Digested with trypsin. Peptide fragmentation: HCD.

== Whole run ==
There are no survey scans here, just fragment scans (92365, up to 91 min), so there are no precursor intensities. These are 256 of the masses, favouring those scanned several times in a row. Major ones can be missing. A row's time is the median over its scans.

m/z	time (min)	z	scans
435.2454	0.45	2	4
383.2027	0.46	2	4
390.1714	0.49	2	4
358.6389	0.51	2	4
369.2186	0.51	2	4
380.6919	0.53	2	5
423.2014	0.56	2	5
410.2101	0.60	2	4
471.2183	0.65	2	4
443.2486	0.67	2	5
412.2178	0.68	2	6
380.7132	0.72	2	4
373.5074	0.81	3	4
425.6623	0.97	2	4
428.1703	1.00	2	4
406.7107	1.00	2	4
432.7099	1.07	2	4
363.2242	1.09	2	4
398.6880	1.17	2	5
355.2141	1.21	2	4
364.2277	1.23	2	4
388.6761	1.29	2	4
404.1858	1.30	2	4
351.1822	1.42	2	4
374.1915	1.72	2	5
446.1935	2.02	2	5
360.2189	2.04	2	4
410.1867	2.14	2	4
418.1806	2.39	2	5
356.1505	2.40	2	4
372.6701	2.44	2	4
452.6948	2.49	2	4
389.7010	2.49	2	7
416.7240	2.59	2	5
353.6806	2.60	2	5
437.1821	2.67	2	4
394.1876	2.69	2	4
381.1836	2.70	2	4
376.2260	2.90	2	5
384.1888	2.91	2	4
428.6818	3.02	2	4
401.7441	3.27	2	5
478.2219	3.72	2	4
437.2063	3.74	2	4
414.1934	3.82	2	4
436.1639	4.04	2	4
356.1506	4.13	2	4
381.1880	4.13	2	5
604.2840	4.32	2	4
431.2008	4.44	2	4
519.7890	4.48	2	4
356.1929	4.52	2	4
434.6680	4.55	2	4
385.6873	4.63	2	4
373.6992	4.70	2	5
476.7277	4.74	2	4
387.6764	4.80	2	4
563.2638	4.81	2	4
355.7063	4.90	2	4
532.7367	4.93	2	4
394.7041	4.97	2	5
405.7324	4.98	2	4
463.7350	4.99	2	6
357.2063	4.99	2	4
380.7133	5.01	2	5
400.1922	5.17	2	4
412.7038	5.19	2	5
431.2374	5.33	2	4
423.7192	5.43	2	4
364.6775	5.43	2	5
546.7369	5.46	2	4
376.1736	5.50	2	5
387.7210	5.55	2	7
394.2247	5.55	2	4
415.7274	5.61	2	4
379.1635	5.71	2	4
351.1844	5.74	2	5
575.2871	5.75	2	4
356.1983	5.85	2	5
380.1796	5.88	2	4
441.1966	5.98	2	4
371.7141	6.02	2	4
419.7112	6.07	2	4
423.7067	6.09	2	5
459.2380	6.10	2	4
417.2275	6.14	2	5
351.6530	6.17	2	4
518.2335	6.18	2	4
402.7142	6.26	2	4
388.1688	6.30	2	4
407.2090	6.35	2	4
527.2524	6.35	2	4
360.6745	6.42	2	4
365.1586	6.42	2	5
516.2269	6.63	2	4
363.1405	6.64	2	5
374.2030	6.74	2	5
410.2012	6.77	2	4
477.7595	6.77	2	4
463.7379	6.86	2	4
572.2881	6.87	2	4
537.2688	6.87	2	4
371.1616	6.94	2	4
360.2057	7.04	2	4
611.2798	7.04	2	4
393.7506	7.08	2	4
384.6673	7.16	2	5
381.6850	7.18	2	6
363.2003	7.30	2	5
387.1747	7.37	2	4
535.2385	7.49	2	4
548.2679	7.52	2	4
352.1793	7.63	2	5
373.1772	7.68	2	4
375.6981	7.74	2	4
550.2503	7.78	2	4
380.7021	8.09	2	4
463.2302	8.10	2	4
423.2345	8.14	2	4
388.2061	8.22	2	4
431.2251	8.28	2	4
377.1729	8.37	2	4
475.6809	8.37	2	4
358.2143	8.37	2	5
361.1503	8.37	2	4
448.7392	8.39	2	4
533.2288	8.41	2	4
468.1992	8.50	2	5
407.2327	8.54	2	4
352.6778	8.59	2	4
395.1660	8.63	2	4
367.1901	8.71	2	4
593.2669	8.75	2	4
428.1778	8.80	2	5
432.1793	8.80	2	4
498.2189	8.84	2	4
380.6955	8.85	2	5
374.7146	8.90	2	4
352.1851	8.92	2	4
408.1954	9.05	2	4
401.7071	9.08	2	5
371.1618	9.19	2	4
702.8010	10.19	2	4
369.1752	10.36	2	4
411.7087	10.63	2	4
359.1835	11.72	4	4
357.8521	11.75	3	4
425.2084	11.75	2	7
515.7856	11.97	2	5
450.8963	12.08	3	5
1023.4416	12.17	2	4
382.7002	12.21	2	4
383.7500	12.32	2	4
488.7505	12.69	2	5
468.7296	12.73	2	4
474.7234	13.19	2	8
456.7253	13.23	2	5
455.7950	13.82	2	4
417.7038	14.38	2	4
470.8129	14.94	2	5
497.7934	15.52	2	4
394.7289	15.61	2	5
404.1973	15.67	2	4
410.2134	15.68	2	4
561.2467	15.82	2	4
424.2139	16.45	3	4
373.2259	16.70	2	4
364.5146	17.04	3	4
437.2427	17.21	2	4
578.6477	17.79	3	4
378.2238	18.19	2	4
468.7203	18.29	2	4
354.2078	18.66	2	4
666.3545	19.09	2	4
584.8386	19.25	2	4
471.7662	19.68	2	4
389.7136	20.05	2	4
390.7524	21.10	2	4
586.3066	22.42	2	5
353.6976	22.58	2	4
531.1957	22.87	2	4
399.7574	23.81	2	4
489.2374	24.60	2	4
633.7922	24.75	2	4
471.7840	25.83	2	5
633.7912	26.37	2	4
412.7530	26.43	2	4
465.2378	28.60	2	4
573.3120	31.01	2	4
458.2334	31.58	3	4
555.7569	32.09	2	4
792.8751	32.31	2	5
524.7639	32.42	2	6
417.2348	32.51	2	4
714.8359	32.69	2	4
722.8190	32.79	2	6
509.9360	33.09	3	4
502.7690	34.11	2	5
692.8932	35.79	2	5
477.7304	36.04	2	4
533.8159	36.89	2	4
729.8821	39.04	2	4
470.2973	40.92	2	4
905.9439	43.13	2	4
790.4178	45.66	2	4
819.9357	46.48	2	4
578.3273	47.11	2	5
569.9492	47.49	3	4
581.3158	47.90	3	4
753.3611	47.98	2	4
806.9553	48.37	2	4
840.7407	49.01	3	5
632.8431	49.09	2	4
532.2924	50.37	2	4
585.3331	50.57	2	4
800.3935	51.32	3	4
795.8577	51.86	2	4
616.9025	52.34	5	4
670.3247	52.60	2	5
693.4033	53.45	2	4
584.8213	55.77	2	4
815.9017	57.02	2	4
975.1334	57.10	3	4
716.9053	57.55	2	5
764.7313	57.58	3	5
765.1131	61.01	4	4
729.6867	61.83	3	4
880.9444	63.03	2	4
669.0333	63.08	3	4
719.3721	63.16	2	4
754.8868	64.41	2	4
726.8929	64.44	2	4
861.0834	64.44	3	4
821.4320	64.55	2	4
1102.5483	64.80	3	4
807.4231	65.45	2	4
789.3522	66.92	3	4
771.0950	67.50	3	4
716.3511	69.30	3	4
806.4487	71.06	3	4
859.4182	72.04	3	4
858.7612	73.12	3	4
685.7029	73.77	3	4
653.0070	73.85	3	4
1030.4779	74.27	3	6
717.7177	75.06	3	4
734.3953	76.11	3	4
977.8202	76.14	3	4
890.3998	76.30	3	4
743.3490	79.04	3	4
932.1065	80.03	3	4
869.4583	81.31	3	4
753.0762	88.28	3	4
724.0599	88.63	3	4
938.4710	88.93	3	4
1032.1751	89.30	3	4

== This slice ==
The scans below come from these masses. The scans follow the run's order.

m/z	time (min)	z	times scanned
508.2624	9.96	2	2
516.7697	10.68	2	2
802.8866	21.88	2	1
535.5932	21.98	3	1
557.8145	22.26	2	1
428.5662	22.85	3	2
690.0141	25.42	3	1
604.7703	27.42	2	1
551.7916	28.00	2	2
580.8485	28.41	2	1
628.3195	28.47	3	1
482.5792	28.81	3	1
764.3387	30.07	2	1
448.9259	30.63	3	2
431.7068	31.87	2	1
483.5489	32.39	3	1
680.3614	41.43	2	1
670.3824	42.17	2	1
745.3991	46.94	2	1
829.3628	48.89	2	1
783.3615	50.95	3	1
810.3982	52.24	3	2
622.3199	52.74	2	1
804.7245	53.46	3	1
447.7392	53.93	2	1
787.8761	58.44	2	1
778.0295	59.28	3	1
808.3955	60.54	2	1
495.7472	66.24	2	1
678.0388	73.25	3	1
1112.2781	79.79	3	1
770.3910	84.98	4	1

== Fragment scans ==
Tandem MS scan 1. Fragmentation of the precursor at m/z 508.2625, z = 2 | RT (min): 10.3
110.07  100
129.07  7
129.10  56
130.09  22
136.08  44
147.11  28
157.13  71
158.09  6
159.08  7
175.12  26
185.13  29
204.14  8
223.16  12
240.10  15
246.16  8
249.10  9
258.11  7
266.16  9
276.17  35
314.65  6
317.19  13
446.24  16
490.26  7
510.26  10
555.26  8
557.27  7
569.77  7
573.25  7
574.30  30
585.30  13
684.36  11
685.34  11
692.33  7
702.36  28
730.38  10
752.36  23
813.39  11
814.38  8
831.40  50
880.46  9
Candidate sequences:
1. ALEQQEAAR, probability 99%
Marked peaks: a2+ (157.13), y7+ (831.40), y5+ (574.30), b2+ (185.13), y6+ (702.36), y1+ (175.12), b7-H2O+ (752.36), y4+ (446.24), internal EQ-H2O (240.10), y3+ (317.19), y7-H2O+ (813.39), y2+ (246.16), y5-NH3+ (557.27), internal EQ (258.11), y1-NH3+ (158.09)

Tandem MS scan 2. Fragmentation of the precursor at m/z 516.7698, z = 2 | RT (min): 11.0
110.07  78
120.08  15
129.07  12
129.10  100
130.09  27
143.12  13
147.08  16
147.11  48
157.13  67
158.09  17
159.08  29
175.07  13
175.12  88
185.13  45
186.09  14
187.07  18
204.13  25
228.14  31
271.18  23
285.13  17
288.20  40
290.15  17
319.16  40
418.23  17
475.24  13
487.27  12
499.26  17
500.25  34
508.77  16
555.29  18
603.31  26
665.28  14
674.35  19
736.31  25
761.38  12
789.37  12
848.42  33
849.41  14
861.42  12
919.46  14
Candidate sequences:
1. LASSAGQVN(+0.98)GK, probability 99%
Marked peaks: y1-H2O+ (129.10), a2+ (157.13), y1+ (147.11), b2+ (185.13), y3+ (319.16), y9+ (848.42), y1-NH3+ (130.09), y6+ (603.31), y2+ (204.13), y7+ (674.35), y4+ (418.23), y10+ (919.46), y8+ (761.38)

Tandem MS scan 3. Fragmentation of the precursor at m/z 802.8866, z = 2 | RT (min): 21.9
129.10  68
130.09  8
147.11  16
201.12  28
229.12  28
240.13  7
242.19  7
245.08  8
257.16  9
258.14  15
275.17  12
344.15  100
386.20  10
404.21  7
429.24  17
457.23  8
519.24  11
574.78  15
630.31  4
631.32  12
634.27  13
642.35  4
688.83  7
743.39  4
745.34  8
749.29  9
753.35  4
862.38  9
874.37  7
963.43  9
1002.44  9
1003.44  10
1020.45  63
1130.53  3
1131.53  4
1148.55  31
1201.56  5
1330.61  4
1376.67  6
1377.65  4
Candidate sequences:
1. VEDIKGTLDDDEQK, probability 99%
Marked peaks: b3+ (344.15), y1-H2O+ (129.10), y9+ (1020.45), y10+ (1148.55), b2+ (229.12), a2+ (201.12), a4+ (429.24), y1+ (147.11), y2-NH3+ (258.14), y10++ (574.78), y5+ (634.27), y2+ (275.17), y11++ (631.32), y4+ (519.24), y3-H2O+ (386.20), y9-H2O+ iso1 (1003.44), y6+ (749.29), y2-H2O+ (257.16), y9-H2O+ (1002.44), y8+ (963.43), y7+ (862.38), b4+ (457.23), internal ED (245.08), y1-NH3+ (130.09), y12++ (688.83), internal IK (242.19), y3+ (404.21), y12+ (1376.67), b11+ (1201.56), b7+ (743.39), b6+ (642.35), b12+ (1330.61), y13++ (753.35), y10-NH3+ (1131.53), y10-H2O+ (1130.53)

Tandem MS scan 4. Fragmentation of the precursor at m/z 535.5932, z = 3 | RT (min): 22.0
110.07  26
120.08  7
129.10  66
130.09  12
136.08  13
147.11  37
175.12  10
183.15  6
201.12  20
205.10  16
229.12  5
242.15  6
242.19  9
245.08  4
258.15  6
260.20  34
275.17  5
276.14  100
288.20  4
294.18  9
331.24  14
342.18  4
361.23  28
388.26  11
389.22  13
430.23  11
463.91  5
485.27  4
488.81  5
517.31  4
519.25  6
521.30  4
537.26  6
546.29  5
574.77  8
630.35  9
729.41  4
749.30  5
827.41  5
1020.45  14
The same neutral mass as scan 3, in a different charge state and at about the same time. Shared peaks include scan 3's b2+, y1+, y2+, y6+, y9+ and y10++.
Candidate sequences:
1. VEDIKGTLDDDEQK, probability 90%
Marked peaks: y1-H2O+ (129.10), y1+ (147.11), a2+ (201.12), y9+ (1020.45), y1-NH3+ (130.09), y10++ (574.77), y2-NH3+ (258.15), y6+ (749.30), b2+ (229.12), y2+ (275.17)

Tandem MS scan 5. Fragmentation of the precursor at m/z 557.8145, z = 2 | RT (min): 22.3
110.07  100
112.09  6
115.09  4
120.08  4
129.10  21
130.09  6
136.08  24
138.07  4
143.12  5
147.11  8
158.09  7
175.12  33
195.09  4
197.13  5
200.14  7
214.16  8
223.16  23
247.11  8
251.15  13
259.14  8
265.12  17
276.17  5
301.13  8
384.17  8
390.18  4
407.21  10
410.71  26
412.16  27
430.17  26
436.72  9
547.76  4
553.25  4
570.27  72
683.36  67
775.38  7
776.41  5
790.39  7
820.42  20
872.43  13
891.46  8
Candidate sequences:
1. RAVELELER, probability 60%
Marked peaks: y1+ (175.12), y1-NH3+ (158.09), immonium R-NH3 (112.09), b5-H2O++ (276.17)
Likely also present: EYHIYMTR (2+), giving y3+ (407.21), b3+ (430.17), y4+ (570.27), y5+ (683.36), y6+ (820.42)

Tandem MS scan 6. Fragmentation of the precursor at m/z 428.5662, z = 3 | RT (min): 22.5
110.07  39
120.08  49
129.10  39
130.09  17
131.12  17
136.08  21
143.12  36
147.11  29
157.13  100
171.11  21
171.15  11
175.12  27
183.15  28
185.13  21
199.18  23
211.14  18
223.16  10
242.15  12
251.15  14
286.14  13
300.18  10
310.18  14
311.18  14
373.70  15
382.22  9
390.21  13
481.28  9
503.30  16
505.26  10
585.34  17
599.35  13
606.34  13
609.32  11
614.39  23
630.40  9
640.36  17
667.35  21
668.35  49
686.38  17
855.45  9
Candidate sequences:
1. PLFASQHLTNR, probability 90%
Marked peaks: immonium F (120.08), immonium H (110.07), a2+ (183.15), y1+ (175.12), b2+ (211.14), y5+ (640.36), y4+ (503.30), y3+ (390.21), y7+ (855.45)

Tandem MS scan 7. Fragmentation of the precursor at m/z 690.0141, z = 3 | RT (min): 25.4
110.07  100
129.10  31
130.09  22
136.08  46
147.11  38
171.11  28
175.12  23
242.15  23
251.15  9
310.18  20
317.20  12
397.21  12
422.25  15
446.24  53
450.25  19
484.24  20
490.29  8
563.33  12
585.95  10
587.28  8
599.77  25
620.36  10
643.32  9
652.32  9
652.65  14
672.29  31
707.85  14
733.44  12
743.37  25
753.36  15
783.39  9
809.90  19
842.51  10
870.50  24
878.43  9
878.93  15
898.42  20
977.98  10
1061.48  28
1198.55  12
Candidate sequences: unidentified

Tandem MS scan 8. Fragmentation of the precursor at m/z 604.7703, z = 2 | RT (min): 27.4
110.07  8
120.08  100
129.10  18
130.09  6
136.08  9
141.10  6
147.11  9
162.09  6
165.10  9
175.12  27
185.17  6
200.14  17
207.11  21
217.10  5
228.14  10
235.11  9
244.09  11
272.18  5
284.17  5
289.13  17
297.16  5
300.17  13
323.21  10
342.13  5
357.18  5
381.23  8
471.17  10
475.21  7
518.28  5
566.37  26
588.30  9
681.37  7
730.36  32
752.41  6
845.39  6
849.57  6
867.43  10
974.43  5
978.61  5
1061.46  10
Candidate sequences:
1. FSEDPDEEIK, probability 99%
Marked peaks: immonium F (120.08), y6+ (730.36), a2+ (207.11), y1-H2O+ (129.10), y9+ (1061.46), internal PDEE (471.17), b2+ (235.11), y1+ (147.11), y7+ (845.39), y1-NH3+ (130.09), y8+ (974.43), b2-H2O+ (217.10), internal EDP (342.13), y4+ (518.28)

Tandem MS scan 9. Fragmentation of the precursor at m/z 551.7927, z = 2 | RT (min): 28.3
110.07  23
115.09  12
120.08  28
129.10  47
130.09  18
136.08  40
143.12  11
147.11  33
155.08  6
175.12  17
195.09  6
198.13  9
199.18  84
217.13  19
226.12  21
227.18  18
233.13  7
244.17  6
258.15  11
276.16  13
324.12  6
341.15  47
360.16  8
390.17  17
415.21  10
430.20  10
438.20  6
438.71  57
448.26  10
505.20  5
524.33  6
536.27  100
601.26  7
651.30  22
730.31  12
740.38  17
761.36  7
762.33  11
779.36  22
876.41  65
Candidate sequences:
1. ILPQDPYEK, probability 50%
2. LLPQDPYEK, probability 50%
The I/L forms fit the peaks equally well.
Marked peaks, taking the likeliest candidate: y4+ (536.27), a2+ (199.18), y7+ (876.41), y7++ (438.71), y1-H2O+ (129.10), internal PQD (341.15), immonium Y (136.08), y1+ (147.11), y5+ (651.30), y6+ (779.36), internal PQ (226.12), b2+ (227.18), y1-NH3+ (130.09), internal PYE (390.17), y2+ (276.16), internal PQDPYE (730.31), y6-NH3+ (762.33), y2-H2O+ (258.15), y7-NH3++ (430.20), internal PQ-CO (198.13), internal PQDPY (601.26), internal PQDP (438.20), internal DPYE (505.20)

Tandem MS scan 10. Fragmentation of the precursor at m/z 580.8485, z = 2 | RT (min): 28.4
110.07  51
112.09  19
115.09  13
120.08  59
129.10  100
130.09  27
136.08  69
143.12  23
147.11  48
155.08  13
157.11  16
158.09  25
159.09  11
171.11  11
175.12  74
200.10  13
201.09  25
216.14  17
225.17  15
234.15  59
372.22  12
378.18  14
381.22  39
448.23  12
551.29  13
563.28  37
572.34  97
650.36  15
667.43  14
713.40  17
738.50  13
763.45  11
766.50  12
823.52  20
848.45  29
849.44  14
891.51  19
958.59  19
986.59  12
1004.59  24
Candidate sequences:
1. RLQLVGVGYR, probability 99%
Marked peaks: parent-NH3++ (572.34), y1+ (175.12), immonium Y (136.08), y1-NH3+ (158.09), y9+ (1004.59), b8+ (823.52), a9+ (958.59), y8+ (891.51), immonium R-NH3 (112.09), y1-H2O+ (157.11), y6+ (650.36), y3-NH3+ (378.18), b6+ (667.43), a7+ (738.50), y5+ (551.29), b9+ (986.59), b7+ (766.50), y7+ (763.45)

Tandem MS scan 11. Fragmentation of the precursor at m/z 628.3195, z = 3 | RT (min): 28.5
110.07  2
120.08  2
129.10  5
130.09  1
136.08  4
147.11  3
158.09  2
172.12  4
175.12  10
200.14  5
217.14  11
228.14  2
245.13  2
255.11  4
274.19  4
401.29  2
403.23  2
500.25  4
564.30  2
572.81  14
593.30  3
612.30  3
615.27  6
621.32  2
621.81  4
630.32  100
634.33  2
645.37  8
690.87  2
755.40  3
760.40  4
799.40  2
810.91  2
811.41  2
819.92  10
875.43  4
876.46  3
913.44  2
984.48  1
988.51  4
Candidate sequences:
1. MIEEINTHNREDILR, probability 99%
Marked peaks: a2+ (217.14), y13++ (819.92), y1+ (175.12), y12++ (755.40), y14++ (876.46), y11++ (690.87), immonium H (110.07), y13-NH3++ (811.41), y3+ (401.29), y10++ (634.33), y1-NH3+ (158.09), y13-H2O++ (810.91), b2+ (245.13)

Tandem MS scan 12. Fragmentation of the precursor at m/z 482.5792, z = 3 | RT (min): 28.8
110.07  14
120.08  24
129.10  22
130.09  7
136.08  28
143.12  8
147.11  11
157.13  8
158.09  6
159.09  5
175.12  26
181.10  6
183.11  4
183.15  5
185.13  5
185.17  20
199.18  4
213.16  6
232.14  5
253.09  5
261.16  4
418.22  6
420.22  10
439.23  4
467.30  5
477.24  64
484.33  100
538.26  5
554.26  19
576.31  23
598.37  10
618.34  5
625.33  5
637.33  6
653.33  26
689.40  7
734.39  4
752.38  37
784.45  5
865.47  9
Candidate sequences: no peptide assigned

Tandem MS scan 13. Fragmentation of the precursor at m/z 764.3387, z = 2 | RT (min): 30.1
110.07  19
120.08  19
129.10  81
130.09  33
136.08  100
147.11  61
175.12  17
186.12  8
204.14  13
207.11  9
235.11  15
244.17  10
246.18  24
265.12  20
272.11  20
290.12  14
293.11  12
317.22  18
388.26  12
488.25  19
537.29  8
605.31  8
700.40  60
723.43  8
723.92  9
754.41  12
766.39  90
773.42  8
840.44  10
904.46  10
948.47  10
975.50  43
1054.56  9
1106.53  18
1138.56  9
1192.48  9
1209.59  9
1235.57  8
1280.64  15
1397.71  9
Candidate sequences:
1. YEEGDIESSEELK, probability 90%
Marked peaks: immonium Y (136.08), y1-H2O+ (129.10), y1+ (147.11), y1-NH3+ (130.09), a2+ (265.12), y10+ (1106.53), b2+ (293.11), y11+ (1235.57), y5+ (605.31)
Likely also present: KGAGSATLSMAYAAVK (2+), giving b2+ (186.12), y2+ (246.18), y3+ (317.22), y4+ (388.26), b9+ (773.42), y8+ (840.44), b10+ (904.46), b11+ (975.50), y10+ (1054.56), b12+ (1138.56), b13+ (1209.59), b14+ (1280.64), y15+ (1397.71)

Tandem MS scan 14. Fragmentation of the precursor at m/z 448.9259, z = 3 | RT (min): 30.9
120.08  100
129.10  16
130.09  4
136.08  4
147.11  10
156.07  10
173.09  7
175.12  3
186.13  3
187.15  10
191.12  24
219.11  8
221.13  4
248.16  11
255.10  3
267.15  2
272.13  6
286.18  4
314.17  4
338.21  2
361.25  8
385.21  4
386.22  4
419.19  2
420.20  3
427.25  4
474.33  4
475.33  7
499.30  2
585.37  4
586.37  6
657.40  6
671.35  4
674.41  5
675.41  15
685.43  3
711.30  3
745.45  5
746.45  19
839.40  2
Candidate sequences: unidentified

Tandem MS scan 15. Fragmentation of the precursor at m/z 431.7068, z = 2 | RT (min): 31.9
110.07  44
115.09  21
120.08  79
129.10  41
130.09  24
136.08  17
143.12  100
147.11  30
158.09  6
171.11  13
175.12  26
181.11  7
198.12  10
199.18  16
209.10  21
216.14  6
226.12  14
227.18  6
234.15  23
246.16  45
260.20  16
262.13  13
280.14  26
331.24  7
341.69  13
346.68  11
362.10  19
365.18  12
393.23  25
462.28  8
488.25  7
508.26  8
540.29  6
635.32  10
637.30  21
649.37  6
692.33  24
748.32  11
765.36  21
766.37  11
Candidate sequences:
1. PQEFDAR, probability 99%
Marked peaks: immonium F (120.08), y2+ (246.16), y1+ (175.12), y6+ (765.36), y5+ (637.30), b2+ (226.12), a2+ (198.12), y4+ (508.26), y1-NH3+ (158.09)

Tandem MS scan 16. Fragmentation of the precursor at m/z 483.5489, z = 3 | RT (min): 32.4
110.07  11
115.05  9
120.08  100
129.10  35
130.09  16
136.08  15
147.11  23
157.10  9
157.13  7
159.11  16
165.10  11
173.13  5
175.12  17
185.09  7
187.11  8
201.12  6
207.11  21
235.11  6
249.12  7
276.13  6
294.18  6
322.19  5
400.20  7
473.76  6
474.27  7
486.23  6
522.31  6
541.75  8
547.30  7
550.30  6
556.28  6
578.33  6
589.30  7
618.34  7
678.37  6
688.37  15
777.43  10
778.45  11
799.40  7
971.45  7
Candidate sequences:
1. GGSFEGDDKDFFK, probability 99%
Marked peaks: immonium F (120.08), y1-H2O+ (129.10), y1+ (147.11), internal SF-CO (207.11), y1-NH3+ (130.09), b2+ (115.05), y9-H2O++ (541.75), y8+ (971.45), y6+ (799.40), y6++ (400.20), y4+ (556.28), y2+ (294.18), internal SF (235.11), y8++ (486.23)

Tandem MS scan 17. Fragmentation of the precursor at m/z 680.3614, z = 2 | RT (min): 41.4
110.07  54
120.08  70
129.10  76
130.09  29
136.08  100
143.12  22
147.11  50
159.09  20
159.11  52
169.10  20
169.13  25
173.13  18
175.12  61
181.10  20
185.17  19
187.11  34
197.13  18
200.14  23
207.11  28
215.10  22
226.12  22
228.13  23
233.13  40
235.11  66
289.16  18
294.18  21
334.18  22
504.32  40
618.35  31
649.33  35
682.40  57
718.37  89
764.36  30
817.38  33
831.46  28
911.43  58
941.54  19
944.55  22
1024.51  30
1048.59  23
Candidate sequences: not identified
Several fragments fit a peptide of similar m/z: YAVIFDAGSTGTR (2+), giving y1+ (175.12), b2+ (235.11), b3+ (334.18), y7+ (649.33), y8+ (764.36), y9+ (911.43), y10+ (1024.51)

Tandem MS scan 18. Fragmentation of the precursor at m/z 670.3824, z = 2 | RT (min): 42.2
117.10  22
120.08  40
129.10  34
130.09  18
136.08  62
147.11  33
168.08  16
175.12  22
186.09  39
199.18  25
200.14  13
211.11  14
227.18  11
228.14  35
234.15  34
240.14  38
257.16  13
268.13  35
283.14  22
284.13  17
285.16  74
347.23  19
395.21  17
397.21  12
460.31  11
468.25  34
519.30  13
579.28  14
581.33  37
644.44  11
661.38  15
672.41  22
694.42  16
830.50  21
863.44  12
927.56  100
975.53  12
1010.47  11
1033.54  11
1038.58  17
Candidate sequences:
1. QGVQPGELAIISK, probability 99%
Marked peaks: y9+ (927.56), b3+ (285.16), b2+ (186.09), internal PGELAI (581.33), internal VQ (228.14), b3-NH3+ (268.13), y2+ (234.15), y1-H2O+ (129.10), internal PGELA (468.25), y1+ (147.11), internal II-CO (199.18), y8+ (830.50), y3+ (347.23), y1-NH3+ (130.09), internal PGE (284.13), y10-NH3+ (1038.58), b4-H2O+ (395.21), b2-H2O+ (168.08), parent-H2O++ (661.38), y10-H2O++ (519.30), internal VQ-CO (200.14), a3+ (257.16), b10-H2O+ (975.53), internal PGEL (397.21), y6+ (644.44), internal II (227.18), y4+ (460.31)

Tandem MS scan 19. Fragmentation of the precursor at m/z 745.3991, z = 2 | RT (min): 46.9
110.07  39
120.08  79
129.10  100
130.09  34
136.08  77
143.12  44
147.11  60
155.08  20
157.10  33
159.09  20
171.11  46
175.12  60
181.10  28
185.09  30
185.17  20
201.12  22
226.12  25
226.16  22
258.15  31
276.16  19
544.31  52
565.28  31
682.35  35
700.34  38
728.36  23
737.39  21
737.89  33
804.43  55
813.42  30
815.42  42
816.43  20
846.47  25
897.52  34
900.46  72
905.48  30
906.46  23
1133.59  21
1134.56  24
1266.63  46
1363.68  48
Candidate sequences:
1. VSGIDITPYPVSGGK, probability 90%
Marked peaks: y1-H2O+ (129.10), immonium Y (136.08), y1+ (147.11), y8+ (804.43), y6+ (544.31), y1-NH3+ (130.09), internal SGI (258.15), y9+ (905.48), b3-H2O+ (226.12), y11+ (1133.59)

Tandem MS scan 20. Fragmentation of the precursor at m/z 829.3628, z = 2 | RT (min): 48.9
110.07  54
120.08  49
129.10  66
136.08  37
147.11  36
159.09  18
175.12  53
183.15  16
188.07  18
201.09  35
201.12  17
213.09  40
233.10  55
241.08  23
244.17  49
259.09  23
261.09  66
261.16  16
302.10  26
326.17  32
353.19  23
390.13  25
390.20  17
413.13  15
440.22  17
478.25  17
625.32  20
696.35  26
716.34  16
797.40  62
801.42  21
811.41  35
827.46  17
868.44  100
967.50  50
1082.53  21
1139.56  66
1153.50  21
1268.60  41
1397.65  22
Candidate sequences:
1. MEEEGDVATAFTMAR, probability 99%
Marked peaks: y8+ (868.44), b2+ (261.09), y11+ (1139.56), y7+ (797.40), a2+ (233.10), y1+ (175.12), y9+ (967.50), immonium F (120.08), y12+ (1268.60), y6+ (696.35), internal EGD (302.10), b3+ (390.13), internal EE-H2O (241.08), internal EE (259.09), y13+ (1397.65), y10+ (1082.53), y5+ (625.32), y7-H2O++ (390.20), y4+ (478.25)

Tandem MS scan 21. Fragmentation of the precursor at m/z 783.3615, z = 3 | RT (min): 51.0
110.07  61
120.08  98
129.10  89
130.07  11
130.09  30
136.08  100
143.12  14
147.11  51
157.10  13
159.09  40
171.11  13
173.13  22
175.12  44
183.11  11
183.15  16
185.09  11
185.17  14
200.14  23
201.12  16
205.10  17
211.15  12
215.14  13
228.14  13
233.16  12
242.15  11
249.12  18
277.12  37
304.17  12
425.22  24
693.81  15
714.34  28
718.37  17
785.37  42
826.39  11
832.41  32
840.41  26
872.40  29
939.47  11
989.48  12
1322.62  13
Candidate sequences:
1. FELQSPPYPM(+15.99)DALEPHMSSR, probability 90%
Marked peaks: immonium Y (136.08), immonium F (120.08), immonium H (110.07), y1+ (175.12), b2+ (277.12), y15++ (872.40), y6+ (714.34), y15-CH4SO++ (840.41), a2+ (249.12), y12++ (693.81), y12-CH4SO+ (1322.62)

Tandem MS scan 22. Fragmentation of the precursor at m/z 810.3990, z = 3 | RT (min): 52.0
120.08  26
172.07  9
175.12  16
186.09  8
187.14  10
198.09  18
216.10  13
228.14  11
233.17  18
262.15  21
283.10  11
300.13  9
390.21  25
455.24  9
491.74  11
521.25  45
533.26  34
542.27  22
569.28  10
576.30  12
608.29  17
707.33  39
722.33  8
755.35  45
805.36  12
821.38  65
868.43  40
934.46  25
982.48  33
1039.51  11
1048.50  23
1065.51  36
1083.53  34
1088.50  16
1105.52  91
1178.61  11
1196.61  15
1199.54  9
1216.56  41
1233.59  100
Candidate sequences:
1. FLGHNGEINTIQGNLNWMQSR, probability 99%
Marked peaks: y10+ (1233.59), y9+ (1105.52), y6+ (821.38), y4+ (521.25), b7+ (755.35), y10-NH3+ (1216.56), b8+ (868.43), y5+ (707.33), b10-H2O+ (1065.51), b10+ (1083.53), b10-H2O++ (533.26), b9+ (982.48), immonium F (120.08), y3+ (390.21), y7+ (934.46), y8+ (1048.50), b10++ (542.27), y2+ (262.15), a2+ (233.17), internal NT-H2O (198.09), y1+ (175.12), y9-NH3+ (1088.50), b11+ (1196.61), internal NT (216.10), b9++ (491.74), internal IN (228.14), b5+ (569.28), internal QGN (300.13), b4+ (455.24), internal NG (172.07), internal QG (186.09)

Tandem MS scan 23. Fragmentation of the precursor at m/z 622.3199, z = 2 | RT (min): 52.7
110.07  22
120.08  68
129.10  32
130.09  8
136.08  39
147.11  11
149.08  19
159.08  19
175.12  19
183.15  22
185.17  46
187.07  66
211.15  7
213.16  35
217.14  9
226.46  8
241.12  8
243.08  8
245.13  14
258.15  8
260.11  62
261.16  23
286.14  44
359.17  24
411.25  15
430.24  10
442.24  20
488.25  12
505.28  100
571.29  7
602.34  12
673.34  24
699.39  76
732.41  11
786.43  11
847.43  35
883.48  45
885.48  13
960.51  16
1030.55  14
Candidate sequences:
1. MQVWPPINMK, probability 99%
Marked peaks: y4+ (505.28), y6+ (699.39), b2+ (260.11), y1-H2O+ (129.10), b3+ (359.17), y7+ (885.48), y5+ (602.34), y4-NH3+ (488.25), y1+ (147.11), y1-NH3+ (130.09), b2-NH3+ (243.08)

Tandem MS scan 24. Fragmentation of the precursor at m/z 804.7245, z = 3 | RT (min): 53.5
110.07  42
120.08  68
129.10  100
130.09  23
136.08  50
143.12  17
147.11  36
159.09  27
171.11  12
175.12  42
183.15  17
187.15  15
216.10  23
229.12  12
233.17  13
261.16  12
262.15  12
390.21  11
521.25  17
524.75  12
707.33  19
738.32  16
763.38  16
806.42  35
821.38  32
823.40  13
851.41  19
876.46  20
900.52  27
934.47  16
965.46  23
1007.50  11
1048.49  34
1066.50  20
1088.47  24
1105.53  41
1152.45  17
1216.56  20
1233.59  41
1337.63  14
Against scan 22, this peptide measures about 17.02 Da lighter. The peaks in common include that scan's y3+, y4+, y5+, y6+, y7+, y8+, y9+ and y10+. Shifted by that mass: that scan's b7+ to 738.32, b8+ to 851.41, b9+ to 965.46, b10+ to 1066.50.
Candidate sequences:
1. FLGHN(-17.03)GEINTIQGNLNWMQSR, probability 70%
Marked peaks: immonium F (120.08), immonium H (110.07), y1+ (175.12), y10+ (1233.59), y9+ (1105.53), y8+ (1048.49), y6+ (821.38), immonium W (159.09), b9+ (965.46), internal NT (216.10), b10+ (1066.50), y10-NH3+ (1216.56), b8+ (851.41), y5+ (707.33), y4+ (521.25), internal LG-CO (143.12), y7+ (934.47), b7+ (738.32), a2+ (233.17), internal LG (171.11), y2+ (262.15), b2+ (261.16), y3+ (390.21)

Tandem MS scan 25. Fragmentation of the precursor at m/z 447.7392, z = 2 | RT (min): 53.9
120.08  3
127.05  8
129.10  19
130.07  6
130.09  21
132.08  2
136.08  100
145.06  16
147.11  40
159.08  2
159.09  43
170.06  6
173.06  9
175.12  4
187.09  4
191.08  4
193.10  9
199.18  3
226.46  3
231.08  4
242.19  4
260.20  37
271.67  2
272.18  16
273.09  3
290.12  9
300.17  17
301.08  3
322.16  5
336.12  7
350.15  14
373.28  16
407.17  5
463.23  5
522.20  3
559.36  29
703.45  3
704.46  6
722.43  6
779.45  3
Candidate sequences:
1. DGYWILK, probability 99%
Marked peaks: immonium Y (136.08), immonium W (159.09), y1+ (147.11), y2+ (260.20), y4+ (559.36), y1-NH3+ (130.09), y1-H2O+ (129.10), internal WI (300.17), internal WI-CO (272.18), y3+ (373.28), a2+ (145.06), internal YW (350.15), b2+ (173.06), b3+ (336.12), y5+ (722.43), internal YWI (463.23), internal YW-CO (322.16), y2-H2O+ (242.19), y6+ (779.45), b4+ (522.20), y4-NH3++ (271.67)

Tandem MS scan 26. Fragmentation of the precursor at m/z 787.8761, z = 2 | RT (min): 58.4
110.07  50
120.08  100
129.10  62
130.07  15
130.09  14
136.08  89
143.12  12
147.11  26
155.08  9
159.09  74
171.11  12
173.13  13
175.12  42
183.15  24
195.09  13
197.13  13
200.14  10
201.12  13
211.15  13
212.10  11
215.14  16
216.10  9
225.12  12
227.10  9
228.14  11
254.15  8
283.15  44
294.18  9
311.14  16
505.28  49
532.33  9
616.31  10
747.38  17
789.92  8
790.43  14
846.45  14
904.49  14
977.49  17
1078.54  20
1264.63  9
Candidate sequences:
1. YFWTMVNQPNFK, probability 99%
Marked peaks: immonium F (120.08), immonium Y (136.08), immonium W (159.09), y1-H2O+ (129.10), y4+ (505.28), a2+ (283.15), y1+ (147.11), y9+ (1078.54), y8+ (977.49), y6+ (747.38), b2+ (311.14), y7+ (846.45), y1-NH3+ (130.09), internal PN (212.10), y5-NH3+ (616.31), y10+ (1264.63), y2+ (294.18)

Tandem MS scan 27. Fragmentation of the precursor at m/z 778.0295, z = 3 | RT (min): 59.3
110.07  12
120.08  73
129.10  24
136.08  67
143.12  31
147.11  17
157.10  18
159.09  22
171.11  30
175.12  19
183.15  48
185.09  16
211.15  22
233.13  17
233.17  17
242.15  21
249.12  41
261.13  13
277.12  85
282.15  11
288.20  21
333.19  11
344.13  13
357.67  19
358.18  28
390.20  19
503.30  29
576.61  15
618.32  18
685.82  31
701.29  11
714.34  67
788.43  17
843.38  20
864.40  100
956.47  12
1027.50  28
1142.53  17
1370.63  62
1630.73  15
Relative to scan 21, the neutral mass is about 16.00 Da lighter. The peaks in common include that scan's b2+, y1+ and y6+. Shifted by that mass, divided by the ion's charge: scan 21's y12++ to 685.82, y15++ to 864.40.
Candidate sequences:
1. FELQSPPYPMDALEPHMSSR, probability 99%
Marked peaks: y15++ (864.40), b2+ (277.12), immonium F (120.08), y6+ (714.34), immonium Y (136.08), y12+ (1370.63), a2+ (249.12), y12++ (685.82), internal PPY (358.18), y9+ (1027.50), internal LQ (242.15), y7+ (843.38), b3+ (390.20), y1+ (175.12), y6++ (357.67), internal SP-CO (157.10), y10+ (1142.53), internal PY-CO (233.13), internal SP (185.09), y14+ (1630.73), internal PMD (344.13), internal PY (261.13), y8+ (956.47), immonium H (110.07), internal SPP (282.15)

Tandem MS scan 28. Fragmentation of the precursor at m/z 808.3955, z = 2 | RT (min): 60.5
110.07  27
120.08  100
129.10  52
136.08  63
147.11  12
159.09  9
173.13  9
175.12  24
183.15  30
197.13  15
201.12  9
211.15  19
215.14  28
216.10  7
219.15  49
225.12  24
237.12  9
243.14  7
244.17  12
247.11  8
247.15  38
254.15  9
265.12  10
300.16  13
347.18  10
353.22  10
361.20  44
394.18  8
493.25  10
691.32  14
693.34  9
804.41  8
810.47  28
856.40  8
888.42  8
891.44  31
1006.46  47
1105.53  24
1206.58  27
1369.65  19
Candidate sequences:
1. VFYTVDSLTNDWR, probability 75%
Marked peaks: immonium F (120.08), immonium Y (136.08), a2+ (219.15), y8+ (1006.46), y2+ (361.20), b2+ (247.15), y7+ (891.44), internal LT (215.14), y10+ (1206.58), y9+ (1105.53), y1+ (175.12), y11+ (1369.65), internal LT-H2O (197.13), y5+ (691.32), b4-H2O+ (493.25), internal YT (265.12), internal YT-CO (237.12), internal TV-CO (173.13), immonium W (159.09), internal TV (201.12), y6+ (804.41), internal YT-H2O (247.11), internal TN (216.10)

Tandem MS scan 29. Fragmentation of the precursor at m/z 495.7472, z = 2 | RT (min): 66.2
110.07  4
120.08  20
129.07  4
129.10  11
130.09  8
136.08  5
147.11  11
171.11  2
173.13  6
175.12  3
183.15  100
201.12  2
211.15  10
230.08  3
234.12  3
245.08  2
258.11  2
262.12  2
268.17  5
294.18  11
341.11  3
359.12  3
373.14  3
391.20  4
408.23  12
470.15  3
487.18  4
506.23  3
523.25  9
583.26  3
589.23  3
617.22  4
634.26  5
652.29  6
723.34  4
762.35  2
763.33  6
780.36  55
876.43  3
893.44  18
Candidate sequences:
1. PIGAEDNFK, probability 99%
Marked peaks: a2+ (183.15), y7+ (780.36), immonium F (120.08), y8+ (893.44), y3+ (408.23), y1-H2O+ (129.10), y2+ (294.18), y1+ (147.11), b2+ (211.15), y4+ (523.25), y1-NH3+ (130.09), y5+ (652.29), y7-NH3+ (763.33), b3+ (268.17), y6+ (723.34), y3-NH3+ (391.20), internal GA (129.07), y4-NH3+ (506.23), internal NF-CO (234.12), internal GAED (373.14), internal DN (230.08), internal GAE (258.11), internal IG (171.11), y7-H2O+ (762.35), internal ED (245.08), internal NF (262.12)

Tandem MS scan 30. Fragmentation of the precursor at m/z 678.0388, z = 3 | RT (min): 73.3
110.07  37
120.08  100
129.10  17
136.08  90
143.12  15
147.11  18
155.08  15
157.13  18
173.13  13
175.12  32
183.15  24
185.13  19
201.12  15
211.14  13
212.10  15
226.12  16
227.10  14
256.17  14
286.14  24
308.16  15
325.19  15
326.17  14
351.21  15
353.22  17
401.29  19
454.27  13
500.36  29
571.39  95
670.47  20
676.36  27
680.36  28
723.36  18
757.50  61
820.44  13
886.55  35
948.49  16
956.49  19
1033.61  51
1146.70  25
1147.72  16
Candidate sequences:
1. NPIFNHYLFESVAVLIR, probability 99%
Marked peaks: immonium F (120.08), y5+ (571.39), immonium Y (136.08), y7+ (757.50), y9+ (1033.61), immonium H (110.07), y1+ (175.12), y4+ (500.36), y10+ (1146.70), internal PI-CO (183.15), y6+ (670.47), y3+ (401.29), b6+ (723.36), b3-NH3+ (308.16), b3+ (325.19), b2+ (212.10), internal PI (211.14)

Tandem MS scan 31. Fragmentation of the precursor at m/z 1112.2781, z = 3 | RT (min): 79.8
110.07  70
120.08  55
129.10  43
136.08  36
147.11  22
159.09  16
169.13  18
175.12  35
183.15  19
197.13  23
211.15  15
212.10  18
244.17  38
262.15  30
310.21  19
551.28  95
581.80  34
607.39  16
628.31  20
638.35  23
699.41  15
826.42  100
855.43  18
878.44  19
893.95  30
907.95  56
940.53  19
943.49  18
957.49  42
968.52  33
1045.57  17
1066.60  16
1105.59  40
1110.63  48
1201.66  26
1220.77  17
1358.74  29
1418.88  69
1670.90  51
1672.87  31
Candidate sequences:
1. LRENDLNIHGLFNDYVPTPVLVIIDVQPK at M+3, probability 90%
Marked peaks: b14++ (826.42), immonium H (110.07), y13+ (1418.88), b15++ (907.95), immonium F (120.08), y1-H2O+ (129.10), b16++ (957.49), b9+ (1105.59), y2+ (244.17), immonium Y (136.08), b10++ (581.80), b8+ (968.52), b11++ (638.35), internal VP (197.13), y1+ (147.11), b5+ (628.31), a8+ (940.53), internal PVL (310.21), internal VP-CO (169.13), b7+ (855.43), y11+ (1220.77), y6+ (699.41)

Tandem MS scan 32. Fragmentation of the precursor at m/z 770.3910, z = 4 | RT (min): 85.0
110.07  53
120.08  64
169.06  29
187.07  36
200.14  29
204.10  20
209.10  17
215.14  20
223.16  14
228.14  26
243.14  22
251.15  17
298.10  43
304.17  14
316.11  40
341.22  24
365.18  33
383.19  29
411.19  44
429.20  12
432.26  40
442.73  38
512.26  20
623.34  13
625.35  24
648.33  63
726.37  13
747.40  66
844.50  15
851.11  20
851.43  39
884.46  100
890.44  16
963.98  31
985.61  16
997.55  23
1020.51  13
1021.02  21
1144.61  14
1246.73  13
Candidate sequences:
1. EGELVFGVAHIFASFNDTFIHVTDLSGR, probability 99%
Marked peaks: y8+ (884.46), y7+ (747.40), immonium F (120.08), y6+ (648.33), immonium H (110.07), b4-H2O+ (411.19), b3-H2O+ (298.10), y4+ (432.26), b3+ (316.11), b16-NH3++ (851.43), y8++ (442.73), b2+ (187.07), y17++ (963.98), b2-H2O+ (169.06), internal GVA (228.14), y9+ (997.55), internal EL (243.14), y18++ iso1 (1021.02), y23+++ (851.11), internal EL-CO (215.14), internal HI (251.15), internal AH (209.10), y16++ (890.44), internal VFG (304.17), y10+ (1144.61), internal HI-CO (223.16), y11++ (623.34), y18++ (1020.51), y19+++ (726.37), b4+ (429.20)

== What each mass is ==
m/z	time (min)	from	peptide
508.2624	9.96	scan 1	ALEQQEAAR
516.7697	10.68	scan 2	LASSAGQVN(+0.98)GK
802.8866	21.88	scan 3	VEDIKGTLDDDEQK
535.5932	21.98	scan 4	VEDIKGTLDDDEQK
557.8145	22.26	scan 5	RAVELELER (uncertain)
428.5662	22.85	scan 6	PLFASQHLTNR
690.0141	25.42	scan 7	unknown
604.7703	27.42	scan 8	FSEDPDEEIK
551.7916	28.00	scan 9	ILPQDPYEK (I or L uncertain)
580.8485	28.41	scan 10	RLQLVGVGYR
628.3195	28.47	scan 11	MIEEINTHNREDILR
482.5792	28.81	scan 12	unknown
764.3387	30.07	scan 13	YEEGDIESSEELK
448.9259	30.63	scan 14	unknown
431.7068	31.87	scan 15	PQEFDAR
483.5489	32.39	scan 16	GGSFEGDDKDFFK
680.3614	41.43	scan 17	unknown
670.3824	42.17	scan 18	QGVQPGELAIISK
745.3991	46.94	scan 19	VSGIDITPYPVSGGK
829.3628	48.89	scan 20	MEEEGDVATAFTMAR
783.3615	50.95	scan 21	FELQSPPYPM(+15.99)DALEPHMSSR
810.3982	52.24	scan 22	FLGHNGEINTIQGNLNWMQSR
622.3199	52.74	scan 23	MQVWPPINMK
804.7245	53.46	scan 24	FLGHN(-17.03)GEINTIQGNLNWMQSR (uncertain)
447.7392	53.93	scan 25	DGYWILK
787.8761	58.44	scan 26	YFWTMVNQPNFK
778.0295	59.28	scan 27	FELQSPPYPMDALEPHMSSR
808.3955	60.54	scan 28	VFYTVDSLTNDWR (uncertain)
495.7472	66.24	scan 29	PIGAEDNFK
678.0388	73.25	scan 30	NPIFNHYLFESVAVLIR
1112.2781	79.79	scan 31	LRENDLNIHGLFNDYVPTPVLVIIDVQPK at M+3
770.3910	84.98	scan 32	EGELVFGVAHIFASFNDTFIHVTDLSGR